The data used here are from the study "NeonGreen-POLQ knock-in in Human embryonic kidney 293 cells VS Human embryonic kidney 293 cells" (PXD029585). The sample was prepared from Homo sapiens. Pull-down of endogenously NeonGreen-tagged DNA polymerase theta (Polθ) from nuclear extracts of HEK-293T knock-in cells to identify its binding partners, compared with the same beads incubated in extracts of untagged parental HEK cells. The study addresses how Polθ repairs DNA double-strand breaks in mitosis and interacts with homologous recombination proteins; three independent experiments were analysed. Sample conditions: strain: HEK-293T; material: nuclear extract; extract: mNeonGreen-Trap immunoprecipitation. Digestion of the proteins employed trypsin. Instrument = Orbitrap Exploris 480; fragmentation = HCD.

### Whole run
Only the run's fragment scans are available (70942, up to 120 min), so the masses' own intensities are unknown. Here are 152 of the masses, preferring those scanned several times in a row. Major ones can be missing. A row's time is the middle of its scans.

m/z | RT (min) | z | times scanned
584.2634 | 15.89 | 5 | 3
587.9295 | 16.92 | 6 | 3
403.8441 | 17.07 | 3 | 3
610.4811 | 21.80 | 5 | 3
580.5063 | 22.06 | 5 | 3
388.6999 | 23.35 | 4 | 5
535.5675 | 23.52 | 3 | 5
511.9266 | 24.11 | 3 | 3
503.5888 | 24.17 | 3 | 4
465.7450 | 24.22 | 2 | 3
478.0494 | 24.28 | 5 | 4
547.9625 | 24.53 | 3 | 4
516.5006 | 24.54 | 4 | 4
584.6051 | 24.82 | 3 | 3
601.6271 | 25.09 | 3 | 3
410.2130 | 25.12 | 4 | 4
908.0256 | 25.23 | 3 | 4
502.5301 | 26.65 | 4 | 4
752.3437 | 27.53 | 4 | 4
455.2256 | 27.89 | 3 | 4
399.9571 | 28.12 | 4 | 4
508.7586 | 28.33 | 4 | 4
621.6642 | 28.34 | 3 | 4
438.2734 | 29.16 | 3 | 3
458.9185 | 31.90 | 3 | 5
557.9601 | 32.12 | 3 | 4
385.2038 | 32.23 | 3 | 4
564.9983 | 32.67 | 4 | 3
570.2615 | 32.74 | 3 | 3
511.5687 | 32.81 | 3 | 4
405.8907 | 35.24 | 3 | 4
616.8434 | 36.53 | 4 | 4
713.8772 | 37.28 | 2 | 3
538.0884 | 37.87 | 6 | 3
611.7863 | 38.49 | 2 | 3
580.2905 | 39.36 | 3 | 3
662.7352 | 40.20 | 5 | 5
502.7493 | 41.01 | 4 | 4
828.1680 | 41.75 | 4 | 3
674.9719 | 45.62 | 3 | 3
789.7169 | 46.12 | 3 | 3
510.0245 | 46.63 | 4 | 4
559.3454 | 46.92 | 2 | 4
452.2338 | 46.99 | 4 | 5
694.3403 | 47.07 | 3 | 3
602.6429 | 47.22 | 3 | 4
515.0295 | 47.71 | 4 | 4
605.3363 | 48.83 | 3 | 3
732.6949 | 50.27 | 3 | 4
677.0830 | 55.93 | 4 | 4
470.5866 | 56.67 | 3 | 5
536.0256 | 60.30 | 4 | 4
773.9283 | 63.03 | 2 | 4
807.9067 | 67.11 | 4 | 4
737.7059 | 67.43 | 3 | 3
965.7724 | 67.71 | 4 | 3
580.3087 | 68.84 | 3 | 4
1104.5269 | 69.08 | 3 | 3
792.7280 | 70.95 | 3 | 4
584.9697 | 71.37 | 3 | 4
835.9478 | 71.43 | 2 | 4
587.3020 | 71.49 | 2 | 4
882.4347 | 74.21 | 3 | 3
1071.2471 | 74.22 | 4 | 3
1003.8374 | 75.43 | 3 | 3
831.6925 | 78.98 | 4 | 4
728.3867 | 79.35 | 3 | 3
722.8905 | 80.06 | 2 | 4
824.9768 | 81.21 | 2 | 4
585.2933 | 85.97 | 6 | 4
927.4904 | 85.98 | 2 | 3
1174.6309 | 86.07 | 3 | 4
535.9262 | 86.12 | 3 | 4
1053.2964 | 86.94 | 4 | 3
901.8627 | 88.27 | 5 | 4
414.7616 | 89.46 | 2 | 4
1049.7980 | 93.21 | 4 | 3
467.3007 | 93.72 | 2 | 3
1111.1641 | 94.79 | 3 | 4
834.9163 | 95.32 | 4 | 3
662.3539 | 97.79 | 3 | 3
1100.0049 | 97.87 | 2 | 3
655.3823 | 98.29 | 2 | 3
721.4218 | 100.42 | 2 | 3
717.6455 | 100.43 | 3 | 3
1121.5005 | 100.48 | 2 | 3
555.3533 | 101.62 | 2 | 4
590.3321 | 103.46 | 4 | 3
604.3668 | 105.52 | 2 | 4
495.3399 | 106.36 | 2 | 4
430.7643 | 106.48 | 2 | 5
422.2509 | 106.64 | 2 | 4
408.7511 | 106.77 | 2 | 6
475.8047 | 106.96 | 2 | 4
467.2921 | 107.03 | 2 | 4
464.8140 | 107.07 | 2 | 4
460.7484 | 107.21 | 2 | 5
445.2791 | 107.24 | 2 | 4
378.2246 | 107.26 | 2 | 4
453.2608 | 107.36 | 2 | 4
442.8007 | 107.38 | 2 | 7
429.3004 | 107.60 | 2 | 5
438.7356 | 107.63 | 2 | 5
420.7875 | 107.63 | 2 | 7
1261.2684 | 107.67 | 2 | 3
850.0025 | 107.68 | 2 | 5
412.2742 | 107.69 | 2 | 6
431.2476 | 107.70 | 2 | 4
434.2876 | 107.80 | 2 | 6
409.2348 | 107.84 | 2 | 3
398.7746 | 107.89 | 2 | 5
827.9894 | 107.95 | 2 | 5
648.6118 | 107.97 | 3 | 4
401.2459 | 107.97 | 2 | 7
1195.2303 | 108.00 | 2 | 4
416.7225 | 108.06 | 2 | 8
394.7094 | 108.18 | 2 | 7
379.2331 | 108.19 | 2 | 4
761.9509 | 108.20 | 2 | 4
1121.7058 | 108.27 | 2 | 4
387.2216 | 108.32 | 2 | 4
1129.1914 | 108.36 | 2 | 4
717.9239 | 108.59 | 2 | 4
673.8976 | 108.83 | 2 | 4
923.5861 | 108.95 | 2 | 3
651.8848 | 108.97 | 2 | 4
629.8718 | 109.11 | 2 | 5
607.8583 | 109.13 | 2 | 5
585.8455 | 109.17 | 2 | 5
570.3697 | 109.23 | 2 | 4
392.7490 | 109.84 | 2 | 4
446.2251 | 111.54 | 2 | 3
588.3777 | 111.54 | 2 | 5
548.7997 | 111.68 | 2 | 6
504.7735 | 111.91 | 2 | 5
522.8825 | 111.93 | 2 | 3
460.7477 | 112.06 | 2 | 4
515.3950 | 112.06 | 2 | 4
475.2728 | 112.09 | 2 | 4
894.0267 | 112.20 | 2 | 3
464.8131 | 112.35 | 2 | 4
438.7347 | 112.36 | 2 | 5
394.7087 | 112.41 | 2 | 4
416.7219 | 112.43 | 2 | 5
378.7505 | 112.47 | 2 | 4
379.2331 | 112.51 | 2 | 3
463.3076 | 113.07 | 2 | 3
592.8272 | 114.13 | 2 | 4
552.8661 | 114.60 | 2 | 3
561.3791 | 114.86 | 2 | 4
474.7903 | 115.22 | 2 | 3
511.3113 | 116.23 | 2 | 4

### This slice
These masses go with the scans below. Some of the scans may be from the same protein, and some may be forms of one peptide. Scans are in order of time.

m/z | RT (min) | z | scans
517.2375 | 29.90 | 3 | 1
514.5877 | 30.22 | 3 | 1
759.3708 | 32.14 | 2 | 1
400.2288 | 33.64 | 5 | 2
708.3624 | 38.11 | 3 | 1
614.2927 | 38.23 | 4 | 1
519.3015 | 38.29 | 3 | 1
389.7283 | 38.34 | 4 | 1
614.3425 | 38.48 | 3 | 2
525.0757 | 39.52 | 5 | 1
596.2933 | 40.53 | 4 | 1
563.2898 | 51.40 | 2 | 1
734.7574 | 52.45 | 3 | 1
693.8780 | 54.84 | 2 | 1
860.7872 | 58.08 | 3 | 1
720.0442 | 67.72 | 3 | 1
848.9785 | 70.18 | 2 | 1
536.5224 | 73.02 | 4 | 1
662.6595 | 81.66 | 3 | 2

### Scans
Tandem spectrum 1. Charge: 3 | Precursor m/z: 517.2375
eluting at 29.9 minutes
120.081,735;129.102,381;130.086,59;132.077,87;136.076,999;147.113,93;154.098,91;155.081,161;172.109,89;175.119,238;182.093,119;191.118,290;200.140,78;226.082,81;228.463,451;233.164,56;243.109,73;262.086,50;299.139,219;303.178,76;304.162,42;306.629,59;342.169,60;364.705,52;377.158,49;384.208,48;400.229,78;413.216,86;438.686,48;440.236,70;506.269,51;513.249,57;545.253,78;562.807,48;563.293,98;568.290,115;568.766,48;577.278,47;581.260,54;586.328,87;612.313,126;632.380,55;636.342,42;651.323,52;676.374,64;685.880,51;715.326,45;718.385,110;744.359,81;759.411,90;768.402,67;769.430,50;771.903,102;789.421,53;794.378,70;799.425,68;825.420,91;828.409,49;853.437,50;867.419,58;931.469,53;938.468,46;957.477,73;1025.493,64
Peptide candidates: {"AFNQSACLM[Oxidation]QHQR": "very high"}
Protein: Zinc finger protein 501 (ZNF501, Q96CX3)
Fragment matches: 120.08 [imm. F], 191.12 [a2], 175.12 [y1], 568.29 [y4], 545.25 [y9++], 303.18 [y2], 440.24 [y3], 1025.49 [y9-CH4SO], 867.42 [y7-CH4SO], 513.25 [y9-CH4SO++], 262.09 [internal SAC], 828.41 [y6], 715.33 [y5]

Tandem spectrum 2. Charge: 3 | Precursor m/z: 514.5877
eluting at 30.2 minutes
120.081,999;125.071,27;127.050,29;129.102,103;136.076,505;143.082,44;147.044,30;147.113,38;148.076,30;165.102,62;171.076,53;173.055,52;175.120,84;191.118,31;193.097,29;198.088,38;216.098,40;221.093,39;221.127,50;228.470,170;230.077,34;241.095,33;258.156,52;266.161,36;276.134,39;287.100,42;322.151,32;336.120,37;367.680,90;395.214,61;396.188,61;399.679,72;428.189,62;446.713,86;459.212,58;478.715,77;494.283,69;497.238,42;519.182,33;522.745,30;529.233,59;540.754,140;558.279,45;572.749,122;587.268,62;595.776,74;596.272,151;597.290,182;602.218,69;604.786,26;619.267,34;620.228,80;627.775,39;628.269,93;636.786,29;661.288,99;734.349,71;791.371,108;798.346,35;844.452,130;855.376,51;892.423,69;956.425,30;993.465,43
Peptide candidates: no confident match
Several fragments fit a peptide of similar m/z: YGDGGSTFQSTTGHCVHM[Oxidation]R, charge 4, m/z 514.97; its peaks: 175.12 [y1], 221.09 [b2], 336.12 [b3], 459.21 [y3], 558.28 [y4], 661.29 [y5], 798.35 [y6], 855.38 [y7], 956.43 [y8]

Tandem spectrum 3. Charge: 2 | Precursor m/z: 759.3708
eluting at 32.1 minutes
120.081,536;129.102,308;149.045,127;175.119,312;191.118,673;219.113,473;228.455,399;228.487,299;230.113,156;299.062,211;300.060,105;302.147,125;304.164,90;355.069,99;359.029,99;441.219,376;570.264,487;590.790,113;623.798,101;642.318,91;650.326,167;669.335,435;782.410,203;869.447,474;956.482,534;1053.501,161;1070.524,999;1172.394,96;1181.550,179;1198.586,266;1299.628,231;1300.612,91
Peptide candidates: {"AFTQNSSLVEHER": "very high"}
Protein: Zinc finger protein 501 (ZNF501, Q96CX3)
Fragment matches: 1070.52 [y9], 191.12 [a2], 120.08 [imm. F], 956.48 [y8], 570.26 [y4], 869.45 [y7], 219.11 [b2], 669.34 [y5], 441.22 [y3], 175.12 [y1], 1198.59 [y10], 1299.63 [y11], 782.41 [y6], 1181.55 [y10-NH3], 650.33 [y11++], 1053.50 [y9-NH3], 230.11 [internal TQ], 302.15 [b3-H2O], 590.79 [y10-H2O++], 304.16 [y2]

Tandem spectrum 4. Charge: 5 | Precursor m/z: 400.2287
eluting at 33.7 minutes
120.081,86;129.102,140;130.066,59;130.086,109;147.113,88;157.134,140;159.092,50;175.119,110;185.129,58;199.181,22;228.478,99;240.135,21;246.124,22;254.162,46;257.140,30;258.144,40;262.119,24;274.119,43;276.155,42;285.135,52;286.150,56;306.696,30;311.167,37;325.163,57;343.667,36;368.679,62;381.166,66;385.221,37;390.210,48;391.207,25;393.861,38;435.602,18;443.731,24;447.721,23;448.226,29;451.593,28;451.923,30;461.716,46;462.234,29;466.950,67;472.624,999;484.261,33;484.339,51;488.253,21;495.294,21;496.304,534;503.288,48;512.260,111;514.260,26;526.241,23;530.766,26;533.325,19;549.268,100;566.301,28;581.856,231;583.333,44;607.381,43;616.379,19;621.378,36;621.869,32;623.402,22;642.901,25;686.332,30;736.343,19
Peptide candidates: {"REVEIQSHLRHPNILR": "high"}
Protein: Aurora kinase A (AURKA, O14965)
Fragment matches: 175.12 [y1], 286.15 [b2], 385.22 [b3], 621.87 [y10++], 306.70 [y5++], 514.26 [b4], 495.29 [y12+++]

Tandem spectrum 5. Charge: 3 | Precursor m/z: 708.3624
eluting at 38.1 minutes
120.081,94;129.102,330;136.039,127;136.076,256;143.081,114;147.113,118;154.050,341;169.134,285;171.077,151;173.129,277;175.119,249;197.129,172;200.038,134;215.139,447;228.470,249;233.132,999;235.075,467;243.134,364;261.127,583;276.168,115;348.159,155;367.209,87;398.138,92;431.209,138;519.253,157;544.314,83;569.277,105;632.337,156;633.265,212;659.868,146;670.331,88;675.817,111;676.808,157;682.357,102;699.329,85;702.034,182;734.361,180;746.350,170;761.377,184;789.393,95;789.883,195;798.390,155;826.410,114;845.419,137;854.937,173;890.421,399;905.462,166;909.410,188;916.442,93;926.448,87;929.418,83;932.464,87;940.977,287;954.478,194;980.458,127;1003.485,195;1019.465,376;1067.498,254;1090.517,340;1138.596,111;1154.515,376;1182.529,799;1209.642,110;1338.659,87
Peptide candidates: {"LEATLQEEAAIQQEHREK": "very high"}
Protein: Mitochondrial proton/calcium exchanger protein (LETM1, O95202)
Fragment matches: 215.14 [a2], 243.13 [b2], 129.10 [y1-H2O], 940.98 [y16++], 789.88 [y13-NH3++], 954.48 [y7], 734.36 [y12++], 854.94 [y14++], 905.46 [y15++], 798.39 [y13++], 980.46 [b17-NH3++], 147.11 [y1], 826.41 [y6], 1138.60 [y9], 1209.64 [y10], 789.39 [y13-H2O++], 1338.66 [y11], 932.46 [y16-NH3++]
Apparently also in the isolation window: SM[Oxidation]YEEEINETR, charge 2, m/z 708.80; its peaks: 175.12 [y1], 235.08 [b2], 276.17 [y2], 398.14 [b3], 519.25 [y4], 632.34 [y5], 761.38 [y6], 890.42 [y7], 1019.47 [y8], 1182.53 [y9]

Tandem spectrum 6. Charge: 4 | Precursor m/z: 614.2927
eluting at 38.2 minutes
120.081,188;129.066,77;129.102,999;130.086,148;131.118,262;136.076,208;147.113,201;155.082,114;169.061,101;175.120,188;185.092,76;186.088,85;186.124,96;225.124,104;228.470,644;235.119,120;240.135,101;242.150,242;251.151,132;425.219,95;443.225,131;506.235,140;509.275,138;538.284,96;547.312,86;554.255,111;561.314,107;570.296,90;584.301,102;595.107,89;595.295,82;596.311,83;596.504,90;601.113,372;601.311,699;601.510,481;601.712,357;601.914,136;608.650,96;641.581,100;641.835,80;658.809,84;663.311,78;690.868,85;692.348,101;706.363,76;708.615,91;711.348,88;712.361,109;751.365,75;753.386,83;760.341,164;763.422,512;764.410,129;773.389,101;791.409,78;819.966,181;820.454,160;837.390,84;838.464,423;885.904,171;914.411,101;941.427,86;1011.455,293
Peptide candidates: {"LQGQKEPGDQGPAHPPGADMSHSL": "high"}
Protein: Small ribosomal subunit protein uS2m (MRPS2, Q9Y399)
Fragment matches: 763.42 [b7-H2O], 1011.46 [y10], 242.15 [b2], 885.90 [y18++], 760.34 [y7], 506.24 [y10++], 443.23 [y4], 764.41 [b7-NH3], 225.12 [b2-NH3], 914.41 [y9], 425.22 [y4-H2O], 941.43 [y19-H2O++], 837.39 [y17++], 658.81 [y13++], 751.37 [y15++]

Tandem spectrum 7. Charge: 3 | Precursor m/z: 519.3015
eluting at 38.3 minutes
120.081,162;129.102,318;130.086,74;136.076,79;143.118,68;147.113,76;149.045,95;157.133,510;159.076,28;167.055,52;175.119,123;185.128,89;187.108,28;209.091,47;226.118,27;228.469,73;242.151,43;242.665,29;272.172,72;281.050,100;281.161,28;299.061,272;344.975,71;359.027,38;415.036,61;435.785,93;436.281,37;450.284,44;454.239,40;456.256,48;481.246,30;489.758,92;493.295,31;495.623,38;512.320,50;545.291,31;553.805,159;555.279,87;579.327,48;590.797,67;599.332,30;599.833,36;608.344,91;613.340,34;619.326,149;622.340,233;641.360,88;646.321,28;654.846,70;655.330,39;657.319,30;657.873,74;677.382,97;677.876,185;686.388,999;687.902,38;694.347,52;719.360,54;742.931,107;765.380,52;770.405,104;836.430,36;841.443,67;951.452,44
Peptide candidates: {"ALGVTEDRLRGQLK": "very high"}
Protein: Mitochondrial proton/calcium exchanger protein (LETM1, O95202)
Fragment matches: 686.39 [y12++], 157.13 [a2], 129.10 [y1-H2O], 677.88 [y12-NH3++], 742.93 [y13++], 677.38 [y12-H2O++], 435.79 [y7++], 608.34 [y10++], 185.13 [b2], 147.11 [y1], 130.09 [y1-NH3], 657.87 [y11++], 242.15 [b3], 495.62 [y13+++], 599.83 [y10-NH3++], 493.30 [y8++]
Apparently also in the isolation window: NKFDVDAADEKFR, charge 3, m/z 518.92; its peaks: 175.12 [y1], 450.28 [y3], 579.33 [y4], 694.35 [y5], 836.43 [y7], 951.45 [y8]

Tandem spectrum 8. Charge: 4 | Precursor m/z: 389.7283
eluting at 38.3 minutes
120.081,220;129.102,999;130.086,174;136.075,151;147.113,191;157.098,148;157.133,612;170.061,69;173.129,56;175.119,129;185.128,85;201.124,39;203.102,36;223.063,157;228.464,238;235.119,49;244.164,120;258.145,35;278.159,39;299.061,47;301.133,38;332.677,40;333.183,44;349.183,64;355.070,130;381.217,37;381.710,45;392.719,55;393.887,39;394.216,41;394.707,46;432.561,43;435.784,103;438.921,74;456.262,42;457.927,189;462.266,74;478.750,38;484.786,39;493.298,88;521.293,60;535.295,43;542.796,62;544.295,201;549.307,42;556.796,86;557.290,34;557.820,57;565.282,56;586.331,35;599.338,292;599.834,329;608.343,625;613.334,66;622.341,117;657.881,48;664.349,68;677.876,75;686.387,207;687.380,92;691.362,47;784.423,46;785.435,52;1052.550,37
Same neutral mass as scan 7, in a different charge state and at about the same time. Shared peaks include that scan's b2, y1, y7++, y8++, y10++, y11++ and y12++.
Peptide candidates: {"ALGVTEDRLRGQLK": "very high"}
Protein: Mitochondrial proton/calcium exchanger protein (LETM1, O95202)
Fragment matches: 129.10 [y1-H2O], 608.34 [y10++], 157.13 [a2], 599.83 [y10-NH3++], 599.34 [y10-H2O++], 686.39 [y12++], 147.11 [y1], 457.93 [y12+++], 130.09 [y1-NH3], 157.10 [internal GV], 435.78 [y7++], 493.30 [y8++], 185.13 [b2], 677.88 [y12-NH3++], 438.92 [y11+++], 557.82 [y9++], 173.13 [internal VT-CO], 657.88 [y11++], 549.31 [y9-NH3++], 484.79 [y8-NH3++], 201.12 [internal VT], 258.15 [internal GVT]

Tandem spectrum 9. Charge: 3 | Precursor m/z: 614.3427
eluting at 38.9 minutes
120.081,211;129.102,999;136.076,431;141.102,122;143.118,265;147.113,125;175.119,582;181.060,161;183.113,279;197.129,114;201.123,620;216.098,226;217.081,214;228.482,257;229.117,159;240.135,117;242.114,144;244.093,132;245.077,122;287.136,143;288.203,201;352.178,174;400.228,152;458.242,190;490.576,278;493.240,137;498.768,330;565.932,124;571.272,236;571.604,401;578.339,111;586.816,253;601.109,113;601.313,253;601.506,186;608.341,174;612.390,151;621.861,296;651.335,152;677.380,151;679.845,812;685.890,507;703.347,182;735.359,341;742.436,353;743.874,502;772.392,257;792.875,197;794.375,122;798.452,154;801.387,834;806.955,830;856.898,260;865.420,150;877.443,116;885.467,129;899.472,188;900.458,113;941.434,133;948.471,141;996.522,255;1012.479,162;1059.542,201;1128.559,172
Relative to scan 4, the neutral mass is about 156.10 Da lighter. The peaks in common include scan 4's y1 and y10++. Shifted by that mass: that scan's b3 to 229.12 (b2 here).
Peptide candidates: {"EVEIQSHLRHPNILR": "very high"}
Protein: Aurora kinase A (AURKA, O14965)
Fragment matches: 806.96 [y13++], 201.12 [a2], 175.12 [y1], 685.89 [y11++], 742.44 [y12++], 621.86 [y10++], 288.20 [y2], 608.34 [precursor-H2O+++], 229.12 [b2], 798.45 [y13-NH3++], 612.39 [y5], 677.38 [y11-NH3++], 578.34 [y9++]

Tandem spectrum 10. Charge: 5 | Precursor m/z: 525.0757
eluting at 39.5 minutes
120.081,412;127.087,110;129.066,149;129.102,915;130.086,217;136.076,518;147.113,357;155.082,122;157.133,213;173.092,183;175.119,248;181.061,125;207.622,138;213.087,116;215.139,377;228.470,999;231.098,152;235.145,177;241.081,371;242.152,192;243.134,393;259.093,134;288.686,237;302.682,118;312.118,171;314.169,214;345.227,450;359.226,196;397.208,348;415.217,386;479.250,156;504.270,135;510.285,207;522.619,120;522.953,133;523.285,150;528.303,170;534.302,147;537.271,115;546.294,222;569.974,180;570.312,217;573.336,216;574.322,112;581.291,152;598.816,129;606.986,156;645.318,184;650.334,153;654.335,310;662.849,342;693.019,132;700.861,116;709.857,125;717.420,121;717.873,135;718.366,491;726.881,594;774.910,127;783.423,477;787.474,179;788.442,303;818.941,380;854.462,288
Peptide candidates: {"LEATLQEEAAIQQEHREKELQK": "very high"}
Protein: Mitochondrial proton/calcium exchanger protein (LETM1, O95202)
Fragment matches: 129.10 [y1-H2O], 726.88 [y11++], 718.37 [y11-NH3++], 783.42 [y12++], 243.13 [b2], 415.22 [b4], 818.94 [y13++], 215.14 [a2], 241.08 [internal EE-H2O], 147.11 [y1], 397.21 [b4-H2O], 662.85 [y10++], 654.34 [y10-NH3++], 854.46 [y14++], 546.29 [y13+++], 130.09 [y1-NH3], 570.31 [y14+++ isotope], 314.17 [b3], 510.29 [b5-H2O], 242.15 [internal LQ], 173.09 [internal AT], 569.97 [y14+++], 528.30 [b5], 231.10 [internal EE-CO], 523.29 [y12+++ 2nd isotope], 534.30 [y8++], 717.87 [y11-H2O++], 259.09 [internal EE], 522.95 [y12+++ isotope], 598.82 [y9++], 774.91 [y12-NH3++], 155.08 [internal AT-H2O], 522.62 [y12+++]

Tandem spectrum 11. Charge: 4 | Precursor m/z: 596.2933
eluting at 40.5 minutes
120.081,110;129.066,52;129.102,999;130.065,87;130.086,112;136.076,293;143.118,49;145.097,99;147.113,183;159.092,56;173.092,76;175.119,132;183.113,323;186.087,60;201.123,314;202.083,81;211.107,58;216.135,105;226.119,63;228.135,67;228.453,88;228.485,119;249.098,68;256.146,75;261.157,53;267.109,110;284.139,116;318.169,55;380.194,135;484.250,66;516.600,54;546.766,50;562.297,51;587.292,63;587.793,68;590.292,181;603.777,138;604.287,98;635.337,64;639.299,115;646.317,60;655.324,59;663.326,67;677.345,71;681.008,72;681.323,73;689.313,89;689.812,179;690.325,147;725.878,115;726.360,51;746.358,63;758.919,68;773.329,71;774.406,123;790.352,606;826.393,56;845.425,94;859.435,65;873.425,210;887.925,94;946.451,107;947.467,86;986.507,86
Peptide candidates: {"EVLEHPWITANSSKPSNCQNK": "very high"}
Protein: Aurora kinase A (AURKA, O14965)
Fragment matches: 129.10 [y1-H2O], 790.35 [y7], 201.12 [a2], 873.43 [b7-H2O], 147.11 [y1], 590.29 [b5-H2O], 689.81 [y13++], 603.78 [y11++], 380.19 [internal LEH], 639.30 [y12++], 130.09 [y1-NH3], 845.43 [b15++], 887.93 [y16++], 947.47 [y17-H2O++], 986.51 [b8-H2O], 773.33 [y7-NH3], 746.36 [y14++], 211.11 [b2-H2O], 159.09 [imm. W], 261.16 [y2], 546.77 [y10++]

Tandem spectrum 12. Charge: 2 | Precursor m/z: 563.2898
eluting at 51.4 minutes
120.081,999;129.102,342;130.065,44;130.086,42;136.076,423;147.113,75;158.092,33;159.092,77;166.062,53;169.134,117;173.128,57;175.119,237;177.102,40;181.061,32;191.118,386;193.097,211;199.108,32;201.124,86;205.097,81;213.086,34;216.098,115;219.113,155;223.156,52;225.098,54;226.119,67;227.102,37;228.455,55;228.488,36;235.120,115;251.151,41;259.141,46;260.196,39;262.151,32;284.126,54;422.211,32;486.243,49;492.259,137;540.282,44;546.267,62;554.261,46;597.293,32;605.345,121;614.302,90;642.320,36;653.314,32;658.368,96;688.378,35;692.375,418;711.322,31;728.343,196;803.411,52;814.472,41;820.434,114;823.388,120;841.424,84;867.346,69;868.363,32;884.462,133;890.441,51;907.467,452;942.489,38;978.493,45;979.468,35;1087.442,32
Peptide candidates: {"AFSQSICLTR": "very high"}
Protein: Zinc finger protein 501 (ZNF501, Q96CX3)
Fragment matches: 120.08 [imm. F], 907.47 [y8], 692.38 [y6], 191.12 [a2], 175.12 [y1], 219.11 [b2], 492.26 [y4], 605.35 [y5], 216.10 [internal SQ], 820.43 [y7], 201.12 [internal SI], 173.13 [internal SI-CO], 803.41 [y7-NH3], 890.44 [y8-NH3], 259.14 [y2-NH3], 158.09 [y1-NH3]

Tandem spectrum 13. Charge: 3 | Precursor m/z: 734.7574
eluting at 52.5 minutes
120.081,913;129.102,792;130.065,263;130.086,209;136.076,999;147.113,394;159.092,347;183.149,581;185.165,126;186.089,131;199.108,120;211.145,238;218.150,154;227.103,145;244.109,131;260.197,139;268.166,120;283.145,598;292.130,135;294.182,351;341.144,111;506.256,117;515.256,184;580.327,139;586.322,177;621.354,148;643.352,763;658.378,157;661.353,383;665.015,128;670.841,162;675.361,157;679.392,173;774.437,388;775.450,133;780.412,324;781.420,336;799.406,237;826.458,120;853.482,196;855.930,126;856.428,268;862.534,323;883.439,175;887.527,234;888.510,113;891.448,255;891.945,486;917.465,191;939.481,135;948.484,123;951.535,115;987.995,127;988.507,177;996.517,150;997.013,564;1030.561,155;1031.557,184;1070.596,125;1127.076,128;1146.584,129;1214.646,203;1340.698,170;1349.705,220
Peptide candidates: {"VIHRDIKPENLLLGSAGELK": "high"}
Protein: Aurora kinase A (AURKA, O14965)
Fragment matches: 129.10 [y1-H2O], 643.35 [y7-H2O], 147.11 [y1], 774.44 [y8], 661.35 [y7], 862.53 [b7], 887.53 [y9], 130.09 [y1-NH3], 586.32 [y6-H2O], 658.38 [b11++], 621.35 [b5], 260.20 [y2], 185.17 [a2], 341.14 [internal PEN]

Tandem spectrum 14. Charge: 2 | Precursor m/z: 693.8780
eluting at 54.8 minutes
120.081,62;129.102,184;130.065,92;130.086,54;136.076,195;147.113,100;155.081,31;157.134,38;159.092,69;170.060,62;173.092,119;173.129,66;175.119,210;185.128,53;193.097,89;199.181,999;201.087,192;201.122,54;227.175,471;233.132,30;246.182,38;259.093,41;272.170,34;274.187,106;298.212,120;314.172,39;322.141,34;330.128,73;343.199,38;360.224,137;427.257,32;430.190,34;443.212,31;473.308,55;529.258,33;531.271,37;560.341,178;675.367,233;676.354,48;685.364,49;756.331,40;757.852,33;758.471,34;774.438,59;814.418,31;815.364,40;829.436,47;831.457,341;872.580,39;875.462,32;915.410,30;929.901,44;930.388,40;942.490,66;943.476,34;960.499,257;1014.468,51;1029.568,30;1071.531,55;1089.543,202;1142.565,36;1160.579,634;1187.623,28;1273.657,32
Peptide candidates: {"LIAEEGVDSLNVK": "very high"}
Protein: Mitochondrial proton/calcium exchanger protein (LETM1, O95202)
Fragment matches: 199.18 [a2], 1160.58 [y11], 227.18 [b2], 831.46 [y8], 960.50 [y9], 675.37 [y6], 1089.54 [y10], 201.09 [internal AE], 129.10 [y1-H2O], 560.34 [y5], 360.22 [y3], 298.21 [b3], 173.09 [internal AE-CO], 147.11 [y1], 330.13 [internal AEE], 942.49 [y9-H2O], 173.13 [internal SL-CO], 774.44 [y7], 473.31 [y4], 1071.53 [y10-H2O], 201.12 [internal SL], 130.09 [y1-NH3], 185.13 [internal IA], 685.36 [precursor-NH3++], 259.09 [internal EE], 314.17 [internal IAE], 343.20 [y3-NH3], 157.13 [internal IA-CO], 246.18 [y2], 1142.57 [y11-H2O], 943.48 [y9-NH3], 427.26 [b4], 1273.66 [y12], 443.21 [internal IAEE]

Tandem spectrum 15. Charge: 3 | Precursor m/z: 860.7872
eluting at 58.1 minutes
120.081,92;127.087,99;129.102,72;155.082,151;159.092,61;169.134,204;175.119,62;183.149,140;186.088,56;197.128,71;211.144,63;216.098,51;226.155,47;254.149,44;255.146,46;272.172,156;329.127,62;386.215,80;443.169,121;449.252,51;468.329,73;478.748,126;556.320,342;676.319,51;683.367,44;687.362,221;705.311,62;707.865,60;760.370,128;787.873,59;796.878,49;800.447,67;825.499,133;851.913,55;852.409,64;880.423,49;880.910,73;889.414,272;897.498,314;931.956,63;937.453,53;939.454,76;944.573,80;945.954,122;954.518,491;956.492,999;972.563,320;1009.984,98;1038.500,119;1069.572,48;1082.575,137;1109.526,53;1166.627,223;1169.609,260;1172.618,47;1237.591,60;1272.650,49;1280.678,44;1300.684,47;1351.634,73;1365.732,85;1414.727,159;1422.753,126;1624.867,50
Peptide candidates: {"RVLVTQQFPCQNPLPVNSGQAQR": "high"}
Protein: Aurora kinase A (AURKA, O14965)
Fragment matches: 956.49 [y9], 972.56 [b8], 1166.63 [y11], 1414.73 [b12], 825.50 [b7], 760.37 [y7], 478.75 [y9++], 443.17 [internal PCQN], 120.08 [b2-NH3++], 944.57 [a8], 468.33 [b4], 175.12 [y1], 329.13 [internal PCQ], 707.87 [b12++], 1624.87 [b14], 1069.57 [y10], 1172.62 [b10], 1300.68 [b11], 226.16 [b4-NH3++], 1280.68 [y12]
Apparently also in the isolation window: GMQGPPHPHGIQGGPGSQGIQGPVSQGPLMGLNPR, charge 4, m/z 860.93; its peaks: 272.17 [y2], 386.22 [y3], 556.32 [y5], 687.36 [y6], 705.31 [b7], 800.45 [y7], 897.50 [y8], 954.52 [y9], 1082.58 [y10], 1109.53 [b11], 1169.61 [y11], 1237.59 [b12], 1351.63 [b14], 1365.73 [y13], 1422.75 [y14]

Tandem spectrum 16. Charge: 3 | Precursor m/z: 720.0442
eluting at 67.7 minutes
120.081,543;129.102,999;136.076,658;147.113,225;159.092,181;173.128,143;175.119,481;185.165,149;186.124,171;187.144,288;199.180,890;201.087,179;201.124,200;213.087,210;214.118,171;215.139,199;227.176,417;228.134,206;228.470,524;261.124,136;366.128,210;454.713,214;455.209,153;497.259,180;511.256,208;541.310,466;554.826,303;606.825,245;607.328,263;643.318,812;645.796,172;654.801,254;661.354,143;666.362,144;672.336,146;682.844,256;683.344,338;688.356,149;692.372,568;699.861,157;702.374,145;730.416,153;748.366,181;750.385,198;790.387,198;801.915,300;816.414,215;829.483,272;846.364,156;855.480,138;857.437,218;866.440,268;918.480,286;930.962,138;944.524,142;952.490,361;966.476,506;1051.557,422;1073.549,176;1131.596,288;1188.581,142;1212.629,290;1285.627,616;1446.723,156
Compared with scan 14, the neutral mass is about 771.37 Da heavier. Shared peaks include that scan's b2. Shifted by that mass: scan 14's y1 to 918.48 (y8 here), y3 to 1131.60 (y10 here), y6 to 1446.72 (y13 here).
Peptide candidates: {"LIAEEGVDSLNVKELQAACR": "very high"}
Protein: Mitochondrial proton/calcium exchanger protein (LETM1, O95202)
Fragment matches: 199.18 [a2], 966.48 [y18++], 175.12 [y1], 227.18 [b2], 801.92 [y15++], 1131.60 [y10], 918.48 [y8], 866.44 [y16++], 857.44 [y16-H2O++], 790.39 [y7], 1446.72 [y13], 666.36 [y12++], 661.35 [y6], 930.96 [y17++]
Apparently also in the isolation window: GIDIHGVPYVINVTLPDEKQNYVHR, charge 4, m/z 719.88; its peaks: 688.36 [y5], 692.37 [b7], 816.41 [y6], 952.49 [b9], 1051.56 [b10], 1073.55 [y8], 1188.58 [y9], 1285.63 [y10]

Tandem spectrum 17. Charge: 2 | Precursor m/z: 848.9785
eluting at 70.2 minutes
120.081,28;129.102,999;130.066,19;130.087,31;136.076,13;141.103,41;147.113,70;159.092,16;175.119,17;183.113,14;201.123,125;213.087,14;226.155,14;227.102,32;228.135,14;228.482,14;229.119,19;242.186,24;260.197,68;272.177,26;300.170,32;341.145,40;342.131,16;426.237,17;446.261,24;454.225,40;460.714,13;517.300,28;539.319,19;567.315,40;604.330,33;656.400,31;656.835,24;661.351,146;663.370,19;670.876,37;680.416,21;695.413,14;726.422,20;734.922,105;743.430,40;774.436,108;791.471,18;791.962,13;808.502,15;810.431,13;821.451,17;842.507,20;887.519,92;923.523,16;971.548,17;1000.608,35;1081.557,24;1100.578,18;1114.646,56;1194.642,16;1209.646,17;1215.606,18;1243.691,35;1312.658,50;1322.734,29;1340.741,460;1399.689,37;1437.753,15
Against scan 13, the neutral mass is about 505.31 Da lighter. Shared peaks include that scan's y1, y2, y7, y8 and y9.
Peptide candidates: {"DIKPENLLLGSAGELK": "very high"}
Protein: Aurora kinase A (AURKA, O14965)
Fragment matches: 129.10 [y1-H2O], 1340.74 [y13], 661.35 [y7], 201.12 [a2], 774.44 [y8], 734.92 [y14++], 887.52 [y9], 147.11 [y1], 260.20 [y2], 1114.65 [y11], 567.32 [internal PENLL], 341.15 [internal PEN], 670.88 [y13++], 1243.69 [y12], 1000.61 [y10], 604.33 [y6], 227.10 [internal PE], 130.09 [y1-NH3], 1322.73 [y13-H2O], 517.30 [y5], 446.26 [y4], 242.19 [y2-H2O], 229.12 [b2], 791.47 [y15++], 923.52 [b8], 1437.75 [b14], 226.16 [internal KP], 228.14 [internal NL], 810.43 [b7]

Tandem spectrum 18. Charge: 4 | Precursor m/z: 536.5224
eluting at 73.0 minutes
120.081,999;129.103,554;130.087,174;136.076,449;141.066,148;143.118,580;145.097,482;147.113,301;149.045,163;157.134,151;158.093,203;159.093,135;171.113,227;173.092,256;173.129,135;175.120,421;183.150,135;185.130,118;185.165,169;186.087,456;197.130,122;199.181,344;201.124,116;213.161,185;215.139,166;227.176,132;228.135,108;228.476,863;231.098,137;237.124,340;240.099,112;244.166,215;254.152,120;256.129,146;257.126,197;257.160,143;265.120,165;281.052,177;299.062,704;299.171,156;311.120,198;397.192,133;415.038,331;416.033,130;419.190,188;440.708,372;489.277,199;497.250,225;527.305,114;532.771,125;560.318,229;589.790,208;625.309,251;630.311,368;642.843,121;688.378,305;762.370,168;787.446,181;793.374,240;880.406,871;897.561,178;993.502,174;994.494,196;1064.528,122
Peptide candidates: {"TATYITELANALSYCHSKR with an M+1 precursor": "very high"}
Protein: Aurora kinase A (AURKA, O14965)
Fragment matches: 880.41 [y7], 145.10 [a2], 136.08 [imm. Y], 175.12 [y1], 440.71 [y7++], 630.31 [y5], 173.09 [b2], 625.31 [y11++], 793.37 [y6], 497.25 [y8++], 589.79 [y10++], 158.09 [y1-NH3], 257.13 [internal ANA], 419.19 [b4-H2O], 993.50 [y8], 762.37 [b7-H2O], 299.17 [internal LAN], 256.13 [b3-H2O], 397.19 [y6++], 532.77 [y9++], 1064.53 [y9], 527.31 [y4]

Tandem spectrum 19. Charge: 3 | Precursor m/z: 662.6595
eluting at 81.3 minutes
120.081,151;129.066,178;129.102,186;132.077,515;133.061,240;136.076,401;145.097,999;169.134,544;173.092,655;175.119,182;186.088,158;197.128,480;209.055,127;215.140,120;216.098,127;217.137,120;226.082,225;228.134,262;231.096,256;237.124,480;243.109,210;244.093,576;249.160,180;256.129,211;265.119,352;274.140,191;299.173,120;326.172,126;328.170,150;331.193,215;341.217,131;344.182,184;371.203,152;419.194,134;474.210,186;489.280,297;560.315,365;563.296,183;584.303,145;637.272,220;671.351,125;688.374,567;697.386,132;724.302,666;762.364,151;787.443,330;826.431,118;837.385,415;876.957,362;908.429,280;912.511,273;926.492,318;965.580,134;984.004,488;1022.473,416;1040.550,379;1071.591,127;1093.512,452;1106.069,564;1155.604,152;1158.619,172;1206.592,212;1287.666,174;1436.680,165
Peptide candidates: {"TATYITELANALSYCHSK": "very high"}
Protein: Aurora kinase A (AURKA, O14965)
Fragment matches: 145.10 [a2], 724.30 [y6], 173.09 [b2], 1093.51 [y10], 1022.47 [y9], 837.39 [y7], 136.08 [imm. Y], 908.43 [y8], 637.27 [y5], 1206.59 [y11], 256.13 [b3-H2O], 274.14 [b3], 129.10 [y1-H2O], 474.21 [y4], 344.18 [internal ITE], 1436.68 [y13], 371.20 [y3], 762.36 [b7-H2O], 419.19 [y7++], 326.17 [internal ITE-H2O], 299.17 [internal LAN]

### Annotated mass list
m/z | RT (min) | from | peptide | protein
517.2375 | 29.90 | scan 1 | AFNQSACLM[Oxidation]QHQR | ZNF501
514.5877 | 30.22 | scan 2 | not assigned | -
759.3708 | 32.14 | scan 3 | AFTQNSSLVEHER | ZNF501
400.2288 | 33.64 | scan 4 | REVEIQSHLRHPNILR | AURKA
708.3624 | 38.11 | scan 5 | LEATLQEEAAIQQEHREK | LETM1
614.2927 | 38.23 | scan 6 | LQGQKEPGDQGPAHPPGADMSHSL | MRPS2
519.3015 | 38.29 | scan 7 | ALGVTEDRLRGQLK | LETM1
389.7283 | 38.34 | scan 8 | ALGVTEDRLRGQLK | LETM1
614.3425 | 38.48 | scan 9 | EVEIQSHLRHPNILR | AURKA
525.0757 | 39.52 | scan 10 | LEATLQEEAAIQQEHREKELQK | LETM1
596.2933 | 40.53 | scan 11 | EVLEHPWITANSSKPSNCQNK | AURKA
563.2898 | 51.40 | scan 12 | AFSQSICLTR | ZNF501
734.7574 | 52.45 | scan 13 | VIHRDIKPENLLLGSAGELK | AURKA
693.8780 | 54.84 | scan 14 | LIAEEGVDSLNVK | LETM1
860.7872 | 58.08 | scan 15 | RVLVTQQFPCQNPLPVNSGQAQR | AURKA
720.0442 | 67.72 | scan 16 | LIAEEGVDSLNVKELQAACR | LETM1
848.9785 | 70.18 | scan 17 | DIKPENLLLGSAGELK | AURKA
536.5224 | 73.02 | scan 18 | TATYITELANALSYCHSKR with an M+1 precursor | AURKA
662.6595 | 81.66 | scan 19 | TATYITELANALSYCHSK | AURKA

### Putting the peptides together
- Scans 1, 3 and 12: 3 peptides of Zinc finger protein 501 (ZNF501, Q96CX3). These scans cover residues 142-151, 170-182 and 198-210 of its 271 residues.
- Scans 4, 9, 11, 13, 15, 17, 18 and 19: 8 peptides of Aurora kinase A (AURKA, O14965). These scans cover residues 24-46, 180-195, 233-271 and 376-396 of its 403 residues.
- Scans 5, 7, 8, 10, 14 and 16: 5 peptides of Mitochondrial proton/calcium exchanger protein (LETM1, O95202). These scans cover residues 361-380, 386-399 and 466-487 of its 739 residues.